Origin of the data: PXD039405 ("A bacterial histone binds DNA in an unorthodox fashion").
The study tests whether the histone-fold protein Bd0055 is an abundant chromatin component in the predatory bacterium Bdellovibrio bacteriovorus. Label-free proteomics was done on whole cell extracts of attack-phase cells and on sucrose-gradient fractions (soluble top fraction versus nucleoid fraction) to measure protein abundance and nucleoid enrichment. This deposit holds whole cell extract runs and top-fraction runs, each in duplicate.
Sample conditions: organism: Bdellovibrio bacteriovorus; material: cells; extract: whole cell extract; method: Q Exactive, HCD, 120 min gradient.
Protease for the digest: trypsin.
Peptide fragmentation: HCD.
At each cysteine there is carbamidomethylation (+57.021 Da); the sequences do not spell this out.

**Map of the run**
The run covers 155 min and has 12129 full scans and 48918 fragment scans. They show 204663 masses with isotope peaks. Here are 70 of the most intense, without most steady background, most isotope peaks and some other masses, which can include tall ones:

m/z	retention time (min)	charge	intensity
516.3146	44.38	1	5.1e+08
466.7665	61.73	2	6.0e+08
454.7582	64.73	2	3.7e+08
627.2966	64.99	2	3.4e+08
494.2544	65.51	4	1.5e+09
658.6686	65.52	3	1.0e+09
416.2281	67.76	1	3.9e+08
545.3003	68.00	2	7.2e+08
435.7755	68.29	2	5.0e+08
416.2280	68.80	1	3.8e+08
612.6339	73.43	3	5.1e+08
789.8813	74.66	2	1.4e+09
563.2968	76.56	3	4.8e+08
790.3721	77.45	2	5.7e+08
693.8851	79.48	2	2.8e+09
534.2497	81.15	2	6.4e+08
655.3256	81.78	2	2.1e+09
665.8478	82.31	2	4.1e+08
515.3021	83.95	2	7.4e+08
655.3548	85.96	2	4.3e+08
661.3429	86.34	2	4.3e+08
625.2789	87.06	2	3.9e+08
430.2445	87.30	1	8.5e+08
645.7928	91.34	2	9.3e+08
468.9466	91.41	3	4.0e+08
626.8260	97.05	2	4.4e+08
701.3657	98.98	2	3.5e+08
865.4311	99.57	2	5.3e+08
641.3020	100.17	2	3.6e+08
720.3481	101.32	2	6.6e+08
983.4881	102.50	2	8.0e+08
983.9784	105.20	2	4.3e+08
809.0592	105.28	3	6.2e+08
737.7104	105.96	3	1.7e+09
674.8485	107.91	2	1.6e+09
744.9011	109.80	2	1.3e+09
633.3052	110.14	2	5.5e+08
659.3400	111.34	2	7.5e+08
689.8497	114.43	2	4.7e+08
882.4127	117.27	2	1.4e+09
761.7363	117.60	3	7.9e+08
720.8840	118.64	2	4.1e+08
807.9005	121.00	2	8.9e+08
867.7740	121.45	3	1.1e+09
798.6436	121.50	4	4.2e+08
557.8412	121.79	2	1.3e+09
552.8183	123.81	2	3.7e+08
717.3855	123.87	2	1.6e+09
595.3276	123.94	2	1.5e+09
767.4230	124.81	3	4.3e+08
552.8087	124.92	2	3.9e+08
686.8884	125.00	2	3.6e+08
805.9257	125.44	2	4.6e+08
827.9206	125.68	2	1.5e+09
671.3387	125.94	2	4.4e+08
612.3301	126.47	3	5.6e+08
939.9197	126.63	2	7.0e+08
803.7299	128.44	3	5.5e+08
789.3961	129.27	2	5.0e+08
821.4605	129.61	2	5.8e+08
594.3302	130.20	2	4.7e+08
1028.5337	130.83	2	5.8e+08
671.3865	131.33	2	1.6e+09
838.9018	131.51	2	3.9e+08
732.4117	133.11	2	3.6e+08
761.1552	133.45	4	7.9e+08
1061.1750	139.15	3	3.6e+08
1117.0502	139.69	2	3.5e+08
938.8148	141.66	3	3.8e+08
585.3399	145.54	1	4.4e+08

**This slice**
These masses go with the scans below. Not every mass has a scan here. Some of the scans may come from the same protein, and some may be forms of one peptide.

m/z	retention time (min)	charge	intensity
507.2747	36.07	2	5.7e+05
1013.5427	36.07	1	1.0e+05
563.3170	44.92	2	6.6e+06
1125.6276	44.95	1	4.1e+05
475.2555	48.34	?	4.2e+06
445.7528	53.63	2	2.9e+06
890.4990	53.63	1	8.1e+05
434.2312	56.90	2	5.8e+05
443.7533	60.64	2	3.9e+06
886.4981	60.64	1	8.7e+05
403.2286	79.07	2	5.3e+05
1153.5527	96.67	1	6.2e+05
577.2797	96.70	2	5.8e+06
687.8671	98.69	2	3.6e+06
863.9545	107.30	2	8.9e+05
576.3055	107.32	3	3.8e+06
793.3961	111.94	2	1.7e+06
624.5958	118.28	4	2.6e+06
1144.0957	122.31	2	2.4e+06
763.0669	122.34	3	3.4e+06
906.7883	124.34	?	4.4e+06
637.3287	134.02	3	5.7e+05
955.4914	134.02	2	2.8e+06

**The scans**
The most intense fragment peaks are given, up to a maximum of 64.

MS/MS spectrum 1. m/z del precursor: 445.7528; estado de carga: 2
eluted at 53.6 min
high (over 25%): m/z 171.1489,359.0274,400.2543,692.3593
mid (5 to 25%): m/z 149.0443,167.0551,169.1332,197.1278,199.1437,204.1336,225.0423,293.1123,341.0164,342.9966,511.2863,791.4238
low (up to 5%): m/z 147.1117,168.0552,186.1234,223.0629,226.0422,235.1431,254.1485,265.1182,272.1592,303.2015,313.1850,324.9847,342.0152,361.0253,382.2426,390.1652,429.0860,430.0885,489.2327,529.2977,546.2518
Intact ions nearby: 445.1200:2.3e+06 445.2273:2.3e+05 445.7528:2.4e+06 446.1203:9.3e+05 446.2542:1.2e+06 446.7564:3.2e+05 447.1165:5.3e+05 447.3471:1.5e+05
Leading candidate: VVYEPVGK (almost certain)
Protein: mannose-1-phosphate guanylyltransferase (manC, Q6MJ44)
Ions assigned: 147.1117 y1, 204.1336 y2, 303.2015 y3, 400.2543 y4, 529.2977 y5, 692.3593 y6, 791.4238 y7, 199.1437 b2, 186.1234 y2-H2O, 382.2426 y4-H2O, 511.2863 y5-H2O, 171.1489 a2, 169.1332 int(PV-CO), 197.1278 int(PV), 254.1485 int(PVG), 265.1182 int(YE-CO), 293.1123 int(YE), 390.1652 int(YEP), 489.2327 int(VYEP)

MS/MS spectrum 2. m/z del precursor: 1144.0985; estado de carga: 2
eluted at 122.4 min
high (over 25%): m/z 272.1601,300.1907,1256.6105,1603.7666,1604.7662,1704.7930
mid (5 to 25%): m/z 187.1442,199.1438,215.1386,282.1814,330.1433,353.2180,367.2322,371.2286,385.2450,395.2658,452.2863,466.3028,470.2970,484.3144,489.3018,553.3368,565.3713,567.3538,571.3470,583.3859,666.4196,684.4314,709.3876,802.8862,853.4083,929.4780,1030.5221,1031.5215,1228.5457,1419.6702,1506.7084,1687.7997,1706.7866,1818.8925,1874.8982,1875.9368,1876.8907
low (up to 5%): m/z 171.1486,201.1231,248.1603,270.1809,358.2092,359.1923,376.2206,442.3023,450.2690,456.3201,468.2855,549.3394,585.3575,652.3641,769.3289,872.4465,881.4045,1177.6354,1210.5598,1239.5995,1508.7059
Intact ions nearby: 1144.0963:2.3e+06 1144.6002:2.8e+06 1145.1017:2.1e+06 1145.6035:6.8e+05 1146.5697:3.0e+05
Leading candidate: VVTLGITPSYPETGYGYIQTK (almost certain)
Protein: mannose-1-phosphate guanylyltransferase (manC, Q6MJ44)
Ions assigned: 248.1603 y2, 376.2206 y3, 489.3018 y4, 652.3641 y5, 709.3876 y6, 872.4465 y7, 929.4780 y8, 1030.5221 y9, 1256.6105 y11, 1419.6702 y12, 1506.7084 y13, 1603.7666 y14, 1704.7930 y15, 1874.8982 y17, 199.1438 b2, 300.1907 b3, 470.2970 b5, 583.3859 b6, 684.4314 b7, 358.2092 y3-H2O, 359.1923 y3-NH3, 1239.5995 y11-NH3, 1687.7997 y15-NH3, 282.1814 b3-H2O, 395.2658 b4-H2O, 452.2863 b5-H2O, 565.3713 b6-H2O, 666.4196 b7-H2O, 171.1486 a2, 442.3023 a5, 187.1442 int(TL-CO), 201.1231 int(VT), 215.1386 int(TL), 272.1601 int(TLG), 371.2286 int(VTLG), 385.2450 int(TLGI), 1031.5215 y9 isotope, 1604.7662 y14 isotope

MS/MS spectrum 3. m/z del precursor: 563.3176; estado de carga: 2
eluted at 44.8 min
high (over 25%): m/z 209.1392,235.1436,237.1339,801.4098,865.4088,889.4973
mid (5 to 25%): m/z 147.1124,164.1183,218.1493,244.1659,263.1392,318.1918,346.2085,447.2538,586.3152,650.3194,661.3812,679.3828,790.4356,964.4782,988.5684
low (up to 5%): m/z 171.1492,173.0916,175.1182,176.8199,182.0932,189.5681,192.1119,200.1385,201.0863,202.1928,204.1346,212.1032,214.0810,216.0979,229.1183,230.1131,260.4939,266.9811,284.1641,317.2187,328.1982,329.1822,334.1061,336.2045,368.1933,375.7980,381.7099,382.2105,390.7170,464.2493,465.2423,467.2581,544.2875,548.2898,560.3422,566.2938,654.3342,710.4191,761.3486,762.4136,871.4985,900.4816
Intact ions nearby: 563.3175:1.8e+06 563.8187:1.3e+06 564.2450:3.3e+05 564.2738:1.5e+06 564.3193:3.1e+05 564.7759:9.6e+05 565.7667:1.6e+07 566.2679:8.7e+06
Leading candidate: HVVETLTQAK (almost certain)
Protein: mannose-1-phosphate guanylyltransferase (manC, Q6MJ44)
Ions assigned: 147.1124 y1, 218.1493 y2, 346.2085 y3, 447.2538 y4, 560.3422 y5, 661.3812 y6, 790.4356 y7, 889.4973 y8, 988.5684 y9, 237.1339 b2, 336.2045 b3, 465.2423 b4, 566.2938 b5, 679.3828 b6, 390.7170 b7(2+), 200.1385 y2-H2O, 328.1982 y3-H2O, 329.1822 y3-NH3, 871.4985 y8-H2O, 318.1918 b3-H2O, 548.2898 b5-H2O, 762.4136 b7-H2O, 381.7099 b7-H2O(2+), 209.1392 a2, 212.1032 int(TQ-H2O), 229.1183 int(VE), 230.1131 int(TQ)
Likely co-fragmented peptide: YVSQGEM(+15.99)IGK [z=2] - 204.1346 y2, 263.1392 b2, 317.2187 y3, 650.3194 y6, 865.4088 y8, 964.4782 y9

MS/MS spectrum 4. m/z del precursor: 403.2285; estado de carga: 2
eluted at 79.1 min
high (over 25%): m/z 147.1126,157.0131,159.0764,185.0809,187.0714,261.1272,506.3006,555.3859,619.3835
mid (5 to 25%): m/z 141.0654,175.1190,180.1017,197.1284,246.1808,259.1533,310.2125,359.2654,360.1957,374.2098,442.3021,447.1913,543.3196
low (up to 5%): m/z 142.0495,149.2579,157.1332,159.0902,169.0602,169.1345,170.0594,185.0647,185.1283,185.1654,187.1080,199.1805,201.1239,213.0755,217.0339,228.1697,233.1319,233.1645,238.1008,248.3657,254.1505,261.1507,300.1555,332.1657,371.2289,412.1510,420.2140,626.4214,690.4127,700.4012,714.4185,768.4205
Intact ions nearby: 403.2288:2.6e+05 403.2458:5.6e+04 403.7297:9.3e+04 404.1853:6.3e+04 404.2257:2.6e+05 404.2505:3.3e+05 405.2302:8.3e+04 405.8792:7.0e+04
Leading candidate: DALM(+15.99)LVK (almost certain)
Protein: mannose-1-phosphate guanylyltransferase (manC, Q6MJ44)
Ions assigned: 147.1126 y1, 246.1808 y2, 359.2654 y3, 506.3006 y4, 619.3835 y5, 187.0714 b2, 300.1555 b3, 447.1913 b4, 228.1697 y2-H2O, 442.3021 y4-CH4SO, 555.3859 y5-CH4SO, 626.4214 y6-CH4SO, 169.0602 b2-H2O, 159.0764 a2, 371.2289 precursor-CH4SO(2+), 157.1332 int(AL-CO), 185.1283 int(AL), 233.1319 int(LM(+15.99)-CO), 261.1272 int(LM(+15.99)), 332.1657 int(ALM(+15.99)), 360.1957 int(M(+15.99)LV), 374.2098 int(LM(+15.99)L)

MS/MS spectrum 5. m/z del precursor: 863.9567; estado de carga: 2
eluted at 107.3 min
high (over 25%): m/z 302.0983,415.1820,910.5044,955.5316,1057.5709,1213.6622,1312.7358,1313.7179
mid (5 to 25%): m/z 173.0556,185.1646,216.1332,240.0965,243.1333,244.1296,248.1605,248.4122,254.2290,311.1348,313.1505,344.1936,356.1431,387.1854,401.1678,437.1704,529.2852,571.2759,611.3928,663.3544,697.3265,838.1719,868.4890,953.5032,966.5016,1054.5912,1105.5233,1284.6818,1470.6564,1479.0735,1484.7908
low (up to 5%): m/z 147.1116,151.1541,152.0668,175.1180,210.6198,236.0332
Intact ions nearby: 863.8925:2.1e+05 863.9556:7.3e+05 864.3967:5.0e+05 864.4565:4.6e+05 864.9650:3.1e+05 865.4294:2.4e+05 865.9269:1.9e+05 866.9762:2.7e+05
Leading candidate: GDEIVGVFPSDHLITK (almost certain)
Protein: mannose-1-phosphate guanylyltransferase (manC, Q6MJ44)
Ions assigned: 147.1116 y1, 248.1605 y2, 611.3928 y5, 910.5044 y8, 1057.5709 y9, 529.2852 y9(2+), 1213.6622 y11, 1312.7358 y12, 173.0556 b2, 302.0983 b3, 415.1820 b4, 571.2759 b6, 387.1854 a4, 243.1333 int(EI)

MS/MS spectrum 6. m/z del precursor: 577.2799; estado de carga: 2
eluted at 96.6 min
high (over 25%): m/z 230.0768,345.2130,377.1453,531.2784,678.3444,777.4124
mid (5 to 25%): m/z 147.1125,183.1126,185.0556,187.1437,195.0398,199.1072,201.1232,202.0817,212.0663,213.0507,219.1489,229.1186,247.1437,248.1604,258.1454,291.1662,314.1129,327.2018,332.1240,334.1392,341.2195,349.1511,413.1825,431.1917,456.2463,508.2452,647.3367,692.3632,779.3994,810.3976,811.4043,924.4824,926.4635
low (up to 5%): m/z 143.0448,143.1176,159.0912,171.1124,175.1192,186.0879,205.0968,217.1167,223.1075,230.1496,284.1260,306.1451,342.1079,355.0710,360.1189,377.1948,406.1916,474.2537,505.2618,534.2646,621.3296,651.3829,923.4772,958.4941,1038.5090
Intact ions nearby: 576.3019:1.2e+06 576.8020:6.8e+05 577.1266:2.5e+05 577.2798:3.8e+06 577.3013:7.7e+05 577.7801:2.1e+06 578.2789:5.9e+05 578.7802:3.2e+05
Leading candidate: DNFVFGEPTK (almost certain)
Protein: mannose-1-phosphate guanylyltransferase (manC, Q6MJ44)
Ions assigned: 147.1125 y1, 248.1604 y2, 345.2130 y3, 474.2537 y4, 531.2784 y5, 678.3444 y6, 777.4124 y7, 924.4824 y8, 230.0768 b2, 377.1453 b3, 230.1496 y2-H2O, 327.2018 y3-H2O, 456.2463 y4-H2O, 212.0663 b2-H2O, 213.0507 b2-NH3, 360.1189 b3-NH3, 202.0817 a2, 349.1511 a3, 171.1124 int(PT-CO), 199.1072 int(PT), 205.0968 int(FG), 219.1489 int(FV-CO), 247.1437 int(FV), 284.1260 int(GEP), 334.1392 int(FGE), 431.1917 int(FGEP)
Likely co-fragmented peptide: IDIYAAVDSGK [z=2] - 229.1186 b2, 291.1662 y3, 406.1916 y4, 505.2618 b4, 647.3367 b6, 810.3976 y8, 923.4772 y9, 1038.5090 y10

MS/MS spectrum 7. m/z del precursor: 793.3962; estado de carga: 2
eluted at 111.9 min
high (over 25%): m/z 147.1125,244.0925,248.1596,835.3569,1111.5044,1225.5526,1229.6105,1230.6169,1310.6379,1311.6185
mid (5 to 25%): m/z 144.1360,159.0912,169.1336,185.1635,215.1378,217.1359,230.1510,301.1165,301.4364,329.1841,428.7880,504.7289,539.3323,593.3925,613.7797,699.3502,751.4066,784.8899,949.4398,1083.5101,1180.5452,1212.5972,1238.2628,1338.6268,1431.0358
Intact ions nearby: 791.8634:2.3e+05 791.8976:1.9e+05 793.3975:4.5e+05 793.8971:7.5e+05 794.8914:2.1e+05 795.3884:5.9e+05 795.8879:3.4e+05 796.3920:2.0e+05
Leading candidate: not identified

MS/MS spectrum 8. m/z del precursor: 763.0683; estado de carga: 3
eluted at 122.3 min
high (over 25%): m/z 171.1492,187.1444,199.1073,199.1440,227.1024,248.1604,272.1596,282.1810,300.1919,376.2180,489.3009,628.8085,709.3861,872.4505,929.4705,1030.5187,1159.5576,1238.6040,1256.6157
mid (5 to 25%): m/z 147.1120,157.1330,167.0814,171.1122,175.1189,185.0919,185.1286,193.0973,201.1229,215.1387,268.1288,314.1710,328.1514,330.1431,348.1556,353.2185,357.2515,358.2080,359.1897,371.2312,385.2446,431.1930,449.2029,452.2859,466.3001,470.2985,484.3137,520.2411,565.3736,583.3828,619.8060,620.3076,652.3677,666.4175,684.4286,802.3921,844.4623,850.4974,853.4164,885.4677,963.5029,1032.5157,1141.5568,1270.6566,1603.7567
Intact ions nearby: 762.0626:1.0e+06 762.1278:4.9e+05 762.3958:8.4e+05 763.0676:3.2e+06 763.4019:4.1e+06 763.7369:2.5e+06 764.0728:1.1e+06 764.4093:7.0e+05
Same neutral mass as scan 2, at another charge and at about the same time. Recurring here: scan 2's y4, y5, y6, y7, y8, y9, y11 and y14.
Leading candidate: VVTLGITPSYPETGYGYIQTK (almost certain)
Protein: mannose-1-phosphate guanylyltransferase (manC, Q6MJ44)
Ions assigned: 147.1120 y1, 248.1604 y2, 376.2180 y3, 489.3009 y4, 652.3677 y5, 709.3861 y6, 872.4505 y7, 929.4705 y8, 1030.5187 y9, 1159.5576 y10, 1256.6157 y11, 628.8085 y11(2+), 1603.7567 y14, 802.3921 y14(2+), 199.1440 b2, 300.1919 b3, 470.2985 b5, 583.3828 b6, 684.4286 b7, 358.2080 y3-H2O, 359.1897 y3-NH3, 1141.5568 y10-H2O, 1238.6040 y11-H2O, 619.8060 y11-H2O(2+), 282.1810 b3-H2O, 452.2859 b5-H2O, 565.3736 b6-H2O, 666.4175 b7-H2O, 850.4974 b9-H2O, 171.1492 a2, 167.0814 int(PS-H2O), 171.1122 int(LG), 185.0919 int(PS), 187.1444 int(TL-CO), 199.1073 int(TP), 201.1229 int(VT), 215.1387 int(TL), 227.1024 int(PE), 272.1596 int(TLG), 328.1514 int(PET), 330.1431 int(PSY-H2O), 348.1556 int(PSY), 371.2312 int(VTLG), 385.2446 int(TLGI), 449.2029 int(TPSY), 620.3076 y11-H2O(2+) isotope

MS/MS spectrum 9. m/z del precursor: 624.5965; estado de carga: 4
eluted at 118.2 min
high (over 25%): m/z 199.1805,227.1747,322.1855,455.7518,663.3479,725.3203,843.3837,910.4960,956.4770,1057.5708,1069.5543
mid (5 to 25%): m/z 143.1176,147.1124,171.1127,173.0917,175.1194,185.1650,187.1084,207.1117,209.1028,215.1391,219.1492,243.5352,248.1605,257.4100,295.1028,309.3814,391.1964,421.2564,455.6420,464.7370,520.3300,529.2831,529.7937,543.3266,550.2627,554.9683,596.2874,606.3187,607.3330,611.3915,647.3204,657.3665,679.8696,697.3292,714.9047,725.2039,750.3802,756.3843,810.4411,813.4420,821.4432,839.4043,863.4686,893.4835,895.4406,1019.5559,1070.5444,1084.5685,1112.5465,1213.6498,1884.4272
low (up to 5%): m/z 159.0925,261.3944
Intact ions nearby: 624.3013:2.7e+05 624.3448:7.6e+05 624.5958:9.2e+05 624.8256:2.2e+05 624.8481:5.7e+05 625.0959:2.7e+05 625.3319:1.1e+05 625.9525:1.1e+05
Leading candidate: LLLDQGKGDEIVGVFPSDHLITK selected as M+1 (highly likely)
Protein: mannose-1-phosphate guanylyltransferase (manC, Q6MJ44)
Ions assigned: 147.1124 y1, 248.1605 y2, 611.3915 y5, 813.4420 y7, 910.4960 y8, 455.7518 y8(2+), 1057.5708 y9, 529.2831 y9(2+), 1213.6498 y11, 607.3330 y11(2+), 227.1747 b2, 1069.5543 b10, 893.4835 y8-NH3, 199.1805 a2, 215.1391 int(IT), 550.2627 int(PSDHL), 663.3479 int(PSDHLI)

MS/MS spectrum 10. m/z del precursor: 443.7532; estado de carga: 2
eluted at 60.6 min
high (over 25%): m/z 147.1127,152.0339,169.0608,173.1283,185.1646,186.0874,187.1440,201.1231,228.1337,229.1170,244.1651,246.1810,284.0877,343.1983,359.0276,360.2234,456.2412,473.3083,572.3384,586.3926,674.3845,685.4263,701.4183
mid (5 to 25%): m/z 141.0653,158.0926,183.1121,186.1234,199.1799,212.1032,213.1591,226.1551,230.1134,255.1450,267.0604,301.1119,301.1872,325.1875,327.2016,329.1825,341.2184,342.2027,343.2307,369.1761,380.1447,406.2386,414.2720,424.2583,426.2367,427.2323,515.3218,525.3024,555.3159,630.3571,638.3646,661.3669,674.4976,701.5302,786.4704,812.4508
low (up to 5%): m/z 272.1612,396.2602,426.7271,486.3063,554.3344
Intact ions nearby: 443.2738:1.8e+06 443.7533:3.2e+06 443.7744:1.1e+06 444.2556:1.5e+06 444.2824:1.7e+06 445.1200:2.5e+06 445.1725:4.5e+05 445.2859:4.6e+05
Leading candidate: GQDIINVK (almost certain)
Protein: mannose-1-phosphate guanylyltransferase (manC, Q6MJ44)
Ions assigned: 147.1127 y1, 246.1810 y2, 360.2234 y3, 473.3083 y4, 586.3926 y5, 701.4183 y6, 186.0874 b2, 301.1119 b3, 343.1983 y3-NH3, 812.4508 y7-NH3, 406.2386 y7-H2O(2+), 169.0608 b2-NH3, 284.0877 b3-NH3, 158.0926 a2, 327.2016 int(INV), 341.2184 int(IIN), 342.2027 int(DII), 456.2412 int(DIIN)
Likely co-fragmented peptide: VTIGTAVPK [z=2] - 201.1231 b2, 244.1651 y2, 343.2307 y3, 414.2720 y4, 515.3218 y5, 572.3384 y6, 685.4263 y7, 786.4704 y8

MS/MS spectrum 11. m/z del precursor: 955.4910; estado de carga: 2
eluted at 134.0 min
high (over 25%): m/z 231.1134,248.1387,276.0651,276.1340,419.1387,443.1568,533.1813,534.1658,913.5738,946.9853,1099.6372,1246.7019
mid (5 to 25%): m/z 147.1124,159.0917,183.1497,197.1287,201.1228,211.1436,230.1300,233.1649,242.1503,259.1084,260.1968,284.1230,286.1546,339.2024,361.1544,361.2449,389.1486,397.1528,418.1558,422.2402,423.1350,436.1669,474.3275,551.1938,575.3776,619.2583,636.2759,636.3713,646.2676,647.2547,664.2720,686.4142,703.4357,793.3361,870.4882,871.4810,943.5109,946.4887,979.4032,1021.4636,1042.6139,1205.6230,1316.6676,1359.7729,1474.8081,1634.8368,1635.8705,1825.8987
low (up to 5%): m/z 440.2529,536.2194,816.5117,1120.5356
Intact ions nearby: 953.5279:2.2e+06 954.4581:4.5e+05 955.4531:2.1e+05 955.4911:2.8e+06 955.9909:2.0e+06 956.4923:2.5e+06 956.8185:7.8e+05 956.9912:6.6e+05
Leading candidate: QFCDIFGEPLQTLTLK (almost certain)
Protein: mannose-1-phosphate guanylyltransferase (manC, Q6MJ44)
Ions assigned: 147.1124 y1, 260.1968 y2, 361.2449 y3, 474.3275 y4, 575.3776 y5, 703.4357 y6, 816.5117 y7, 913.5738 y8, 1042.6139 y9, 1099.6372 y10, 1246.7019 y11, 1359.7729 y12, 1474.8081 y13, 1634.8368 y14, 276.1340 b2, 436.1669 b3, 551.1938 b4, 664.2720 b5, 686.4142 y6-NH3, 259.1084 b2-NH3, 418.1558 b3-H2O, 419.1387 b3-NH3, 533.1813 b4-H2O, 534.1658 b4-NH3, 646.2676 b5-H2O, 647.2547 b5-NH3, 793.3361 b6-H2O, 979.4032 b8-H2O, 248.1387 a2, 636.2759 a5, 946.4887 precursor-H2O(2+), 946.9853 precursor-NH3(2+), 183.1497 int(PL-CO), 211.1436 int(PL), 242.1503 int(LQ), 276.0651 int(CD), 284.1230 int(GEP), 339.2024 int(PLQ), 389.1486 int(CDI), 423.1350 int(FCD), 440.2529 int(PLQT), 536.2194 int(FCDI)

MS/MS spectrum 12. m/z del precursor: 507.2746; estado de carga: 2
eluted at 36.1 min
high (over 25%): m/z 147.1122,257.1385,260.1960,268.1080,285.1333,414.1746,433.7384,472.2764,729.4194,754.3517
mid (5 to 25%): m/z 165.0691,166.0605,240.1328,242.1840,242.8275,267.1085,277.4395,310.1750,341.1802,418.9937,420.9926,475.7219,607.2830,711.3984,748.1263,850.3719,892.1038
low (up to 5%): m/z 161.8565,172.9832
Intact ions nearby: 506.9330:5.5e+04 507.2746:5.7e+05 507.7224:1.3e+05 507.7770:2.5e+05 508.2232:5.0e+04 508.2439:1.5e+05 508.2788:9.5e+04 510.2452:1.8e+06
Leading candidate: FHEKPDLK (almost certain)
Protein: mannose-1-phosphate guanylyltransferase (manC, Q6MJ44)
Ions assigned: 147.1122 y1, 260.1960 y2, 472.2764 y4, 729.4194 y6, 433.7384 y7(2+), 285.1333 b2, 414.1746 b3, 754.3517 b6, 242.1840 y2-H2O, 711.3984 y6-H2O, 257.1385 a2, 267.1085 int(HE), 341.1802 int(KPD)

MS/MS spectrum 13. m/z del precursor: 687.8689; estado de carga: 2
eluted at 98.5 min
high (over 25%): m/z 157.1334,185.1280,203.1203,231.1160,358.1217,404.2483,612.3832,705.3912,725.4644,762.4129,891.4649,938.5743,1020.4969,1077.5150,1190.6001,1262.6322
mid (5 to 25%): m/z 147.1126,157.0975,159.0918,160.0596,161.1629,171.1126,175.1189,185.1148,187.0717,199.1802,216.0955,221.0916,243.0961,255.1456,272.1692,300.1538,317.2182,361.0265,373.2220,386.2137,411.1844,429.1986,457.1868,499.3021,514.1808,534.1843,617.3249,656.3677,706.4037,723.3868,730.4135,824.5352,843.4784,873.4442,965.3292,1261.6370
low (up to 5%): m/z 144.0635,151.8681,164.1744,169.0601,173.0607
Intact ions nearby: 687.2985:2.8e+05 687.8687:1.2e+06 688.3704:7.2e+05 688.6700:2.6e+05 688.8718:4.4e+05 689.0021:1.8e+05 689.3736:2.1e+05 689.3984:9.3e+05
Leading candidate: IALGEEGPGFSGIK (almost certain)
Protein: 23S rRNA methyltransferase (Bd1632, Q6MMJ6)
Ions assigned: 147.1126 y1, 317.2182 y3, 404.2483 y4, 705.3912 y7, 762.4129 y8, 891.4649 y9, 1020.4969 y10, 1077.5150 y11, 1190.6001 y12, 1261.6370 y13, 185.1280 b2, 873.4442 y9-H2O, 157.1334 a2, 169.0601 int(GE-H2O), 171.1126 int(LG), 187.0717 int(GE), 300.1538 int(LGE), 429.1986 int(LGEE)

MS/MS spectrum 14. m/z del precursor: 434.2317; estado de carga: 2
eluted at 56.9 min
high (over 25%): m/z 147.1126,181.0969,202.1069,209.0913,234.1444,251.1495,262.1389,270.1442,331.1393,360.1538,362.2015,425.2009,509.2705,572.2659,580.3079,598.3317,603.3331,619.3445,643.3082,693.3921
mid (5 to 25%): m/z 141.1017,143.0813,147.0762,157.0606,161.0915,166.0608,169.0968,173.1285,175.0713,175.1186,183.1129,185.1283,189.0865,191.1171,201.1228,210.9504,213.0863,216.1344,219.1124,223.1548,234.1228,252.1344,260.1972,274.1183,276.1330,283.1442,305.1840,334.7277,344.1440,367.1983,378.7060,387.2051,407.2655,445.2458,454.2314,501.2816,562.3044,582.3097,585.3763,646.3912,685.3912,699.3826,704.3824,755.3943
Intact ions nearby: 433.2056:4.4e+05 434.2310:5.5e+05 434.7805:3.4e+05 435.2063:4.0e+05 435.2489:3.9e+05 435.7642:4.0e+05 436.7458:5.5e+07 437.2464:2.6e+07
Leading candidate: SSLAFGASK (almost certain)
Protein: 23S rRNA methyltransferase (Bd1632, Q6MMJ6)
Ions assigned: 147.1126 y1, 234.1444 y2, 305.1840 y3, 362.2015 y4, 509.2705 y5, 580.3079 y6, 693.3921 y7, 175.0713 b2, 216.1344 y2-H2O, 157.0606 b2-H2O, 270.1442 b3-H2O, 147.0762 a2, 276.1330 int(AFG)

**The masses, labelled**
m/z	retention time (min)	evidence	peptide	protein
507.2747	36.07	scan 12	FHEKPDLK	manC
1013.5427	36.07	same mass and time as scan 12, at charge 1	FHEKPDLK	manC
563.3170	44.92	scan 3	HVVETLTQAK	manC
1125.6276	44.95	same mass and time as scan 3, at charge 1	HVVETLTQAK	manC
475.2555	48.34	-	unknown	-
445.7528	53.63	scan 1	VVYEPVGK	manC
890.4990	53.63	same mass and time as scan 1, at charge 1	VVYEPVGK	manC
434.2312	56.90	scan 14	SSLAFGASK	23S rRNA methyltransferase (Q6MMJ6)
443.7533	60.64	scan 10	GQDIINVK	manC
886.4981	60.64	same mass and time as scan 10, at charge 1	GQDIINVK	manC
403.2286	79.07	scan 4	DALM(+15.99)LVK	manC
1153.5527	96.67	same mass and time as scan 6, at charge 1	DNFVFGEPTK	manC
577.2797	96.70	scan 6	DNFVFGEPTK	manC
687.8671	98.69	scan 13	IALGEEGPGFSGIK	23S rRNA methyltransferase (Q6MMJ6)
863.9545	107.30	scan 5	GDEIVGVFPSDHLITK	manC
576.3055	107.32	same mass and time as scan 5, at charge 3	GDEIVGVFPSDHLITK	manC
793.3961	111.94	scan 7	unknown	-
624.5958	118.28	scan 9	LLLDQGKGDEIVGVFPSDHLITK selected as M+1	manC
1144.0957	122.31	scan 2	VVTLGITPSYPETGYGYIQTK	manC
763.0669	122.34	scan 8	VVTLGITPSYPETGYGYIQTK	manC
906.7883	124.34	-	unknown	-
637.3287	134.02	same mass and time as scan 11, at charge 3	QFCDIFGEPLQTLTLK	manC
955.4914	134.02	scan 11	QFCDIFGEPLQTLTLK	manC

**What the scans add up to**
- Scans 1, 2, 3, 4, 5, 6, 8, 9, 10, 11 and 12: 10 peptides of mannose-1-phosphate guanylyltransferase (manC, Q6MJ44). These scans cover residues 25-40, 80-87, 99-121, 141-161, 179-186, 285-292, 295-304, 321-327 and 336-345 of its 464 residues.
- Scans 13 and 14: 2 peptides of 23S rRNA methyltransferase (Bd1632, Q6MMJ6). These scans cover residues 132-140 and 205-218 of its 251 residues.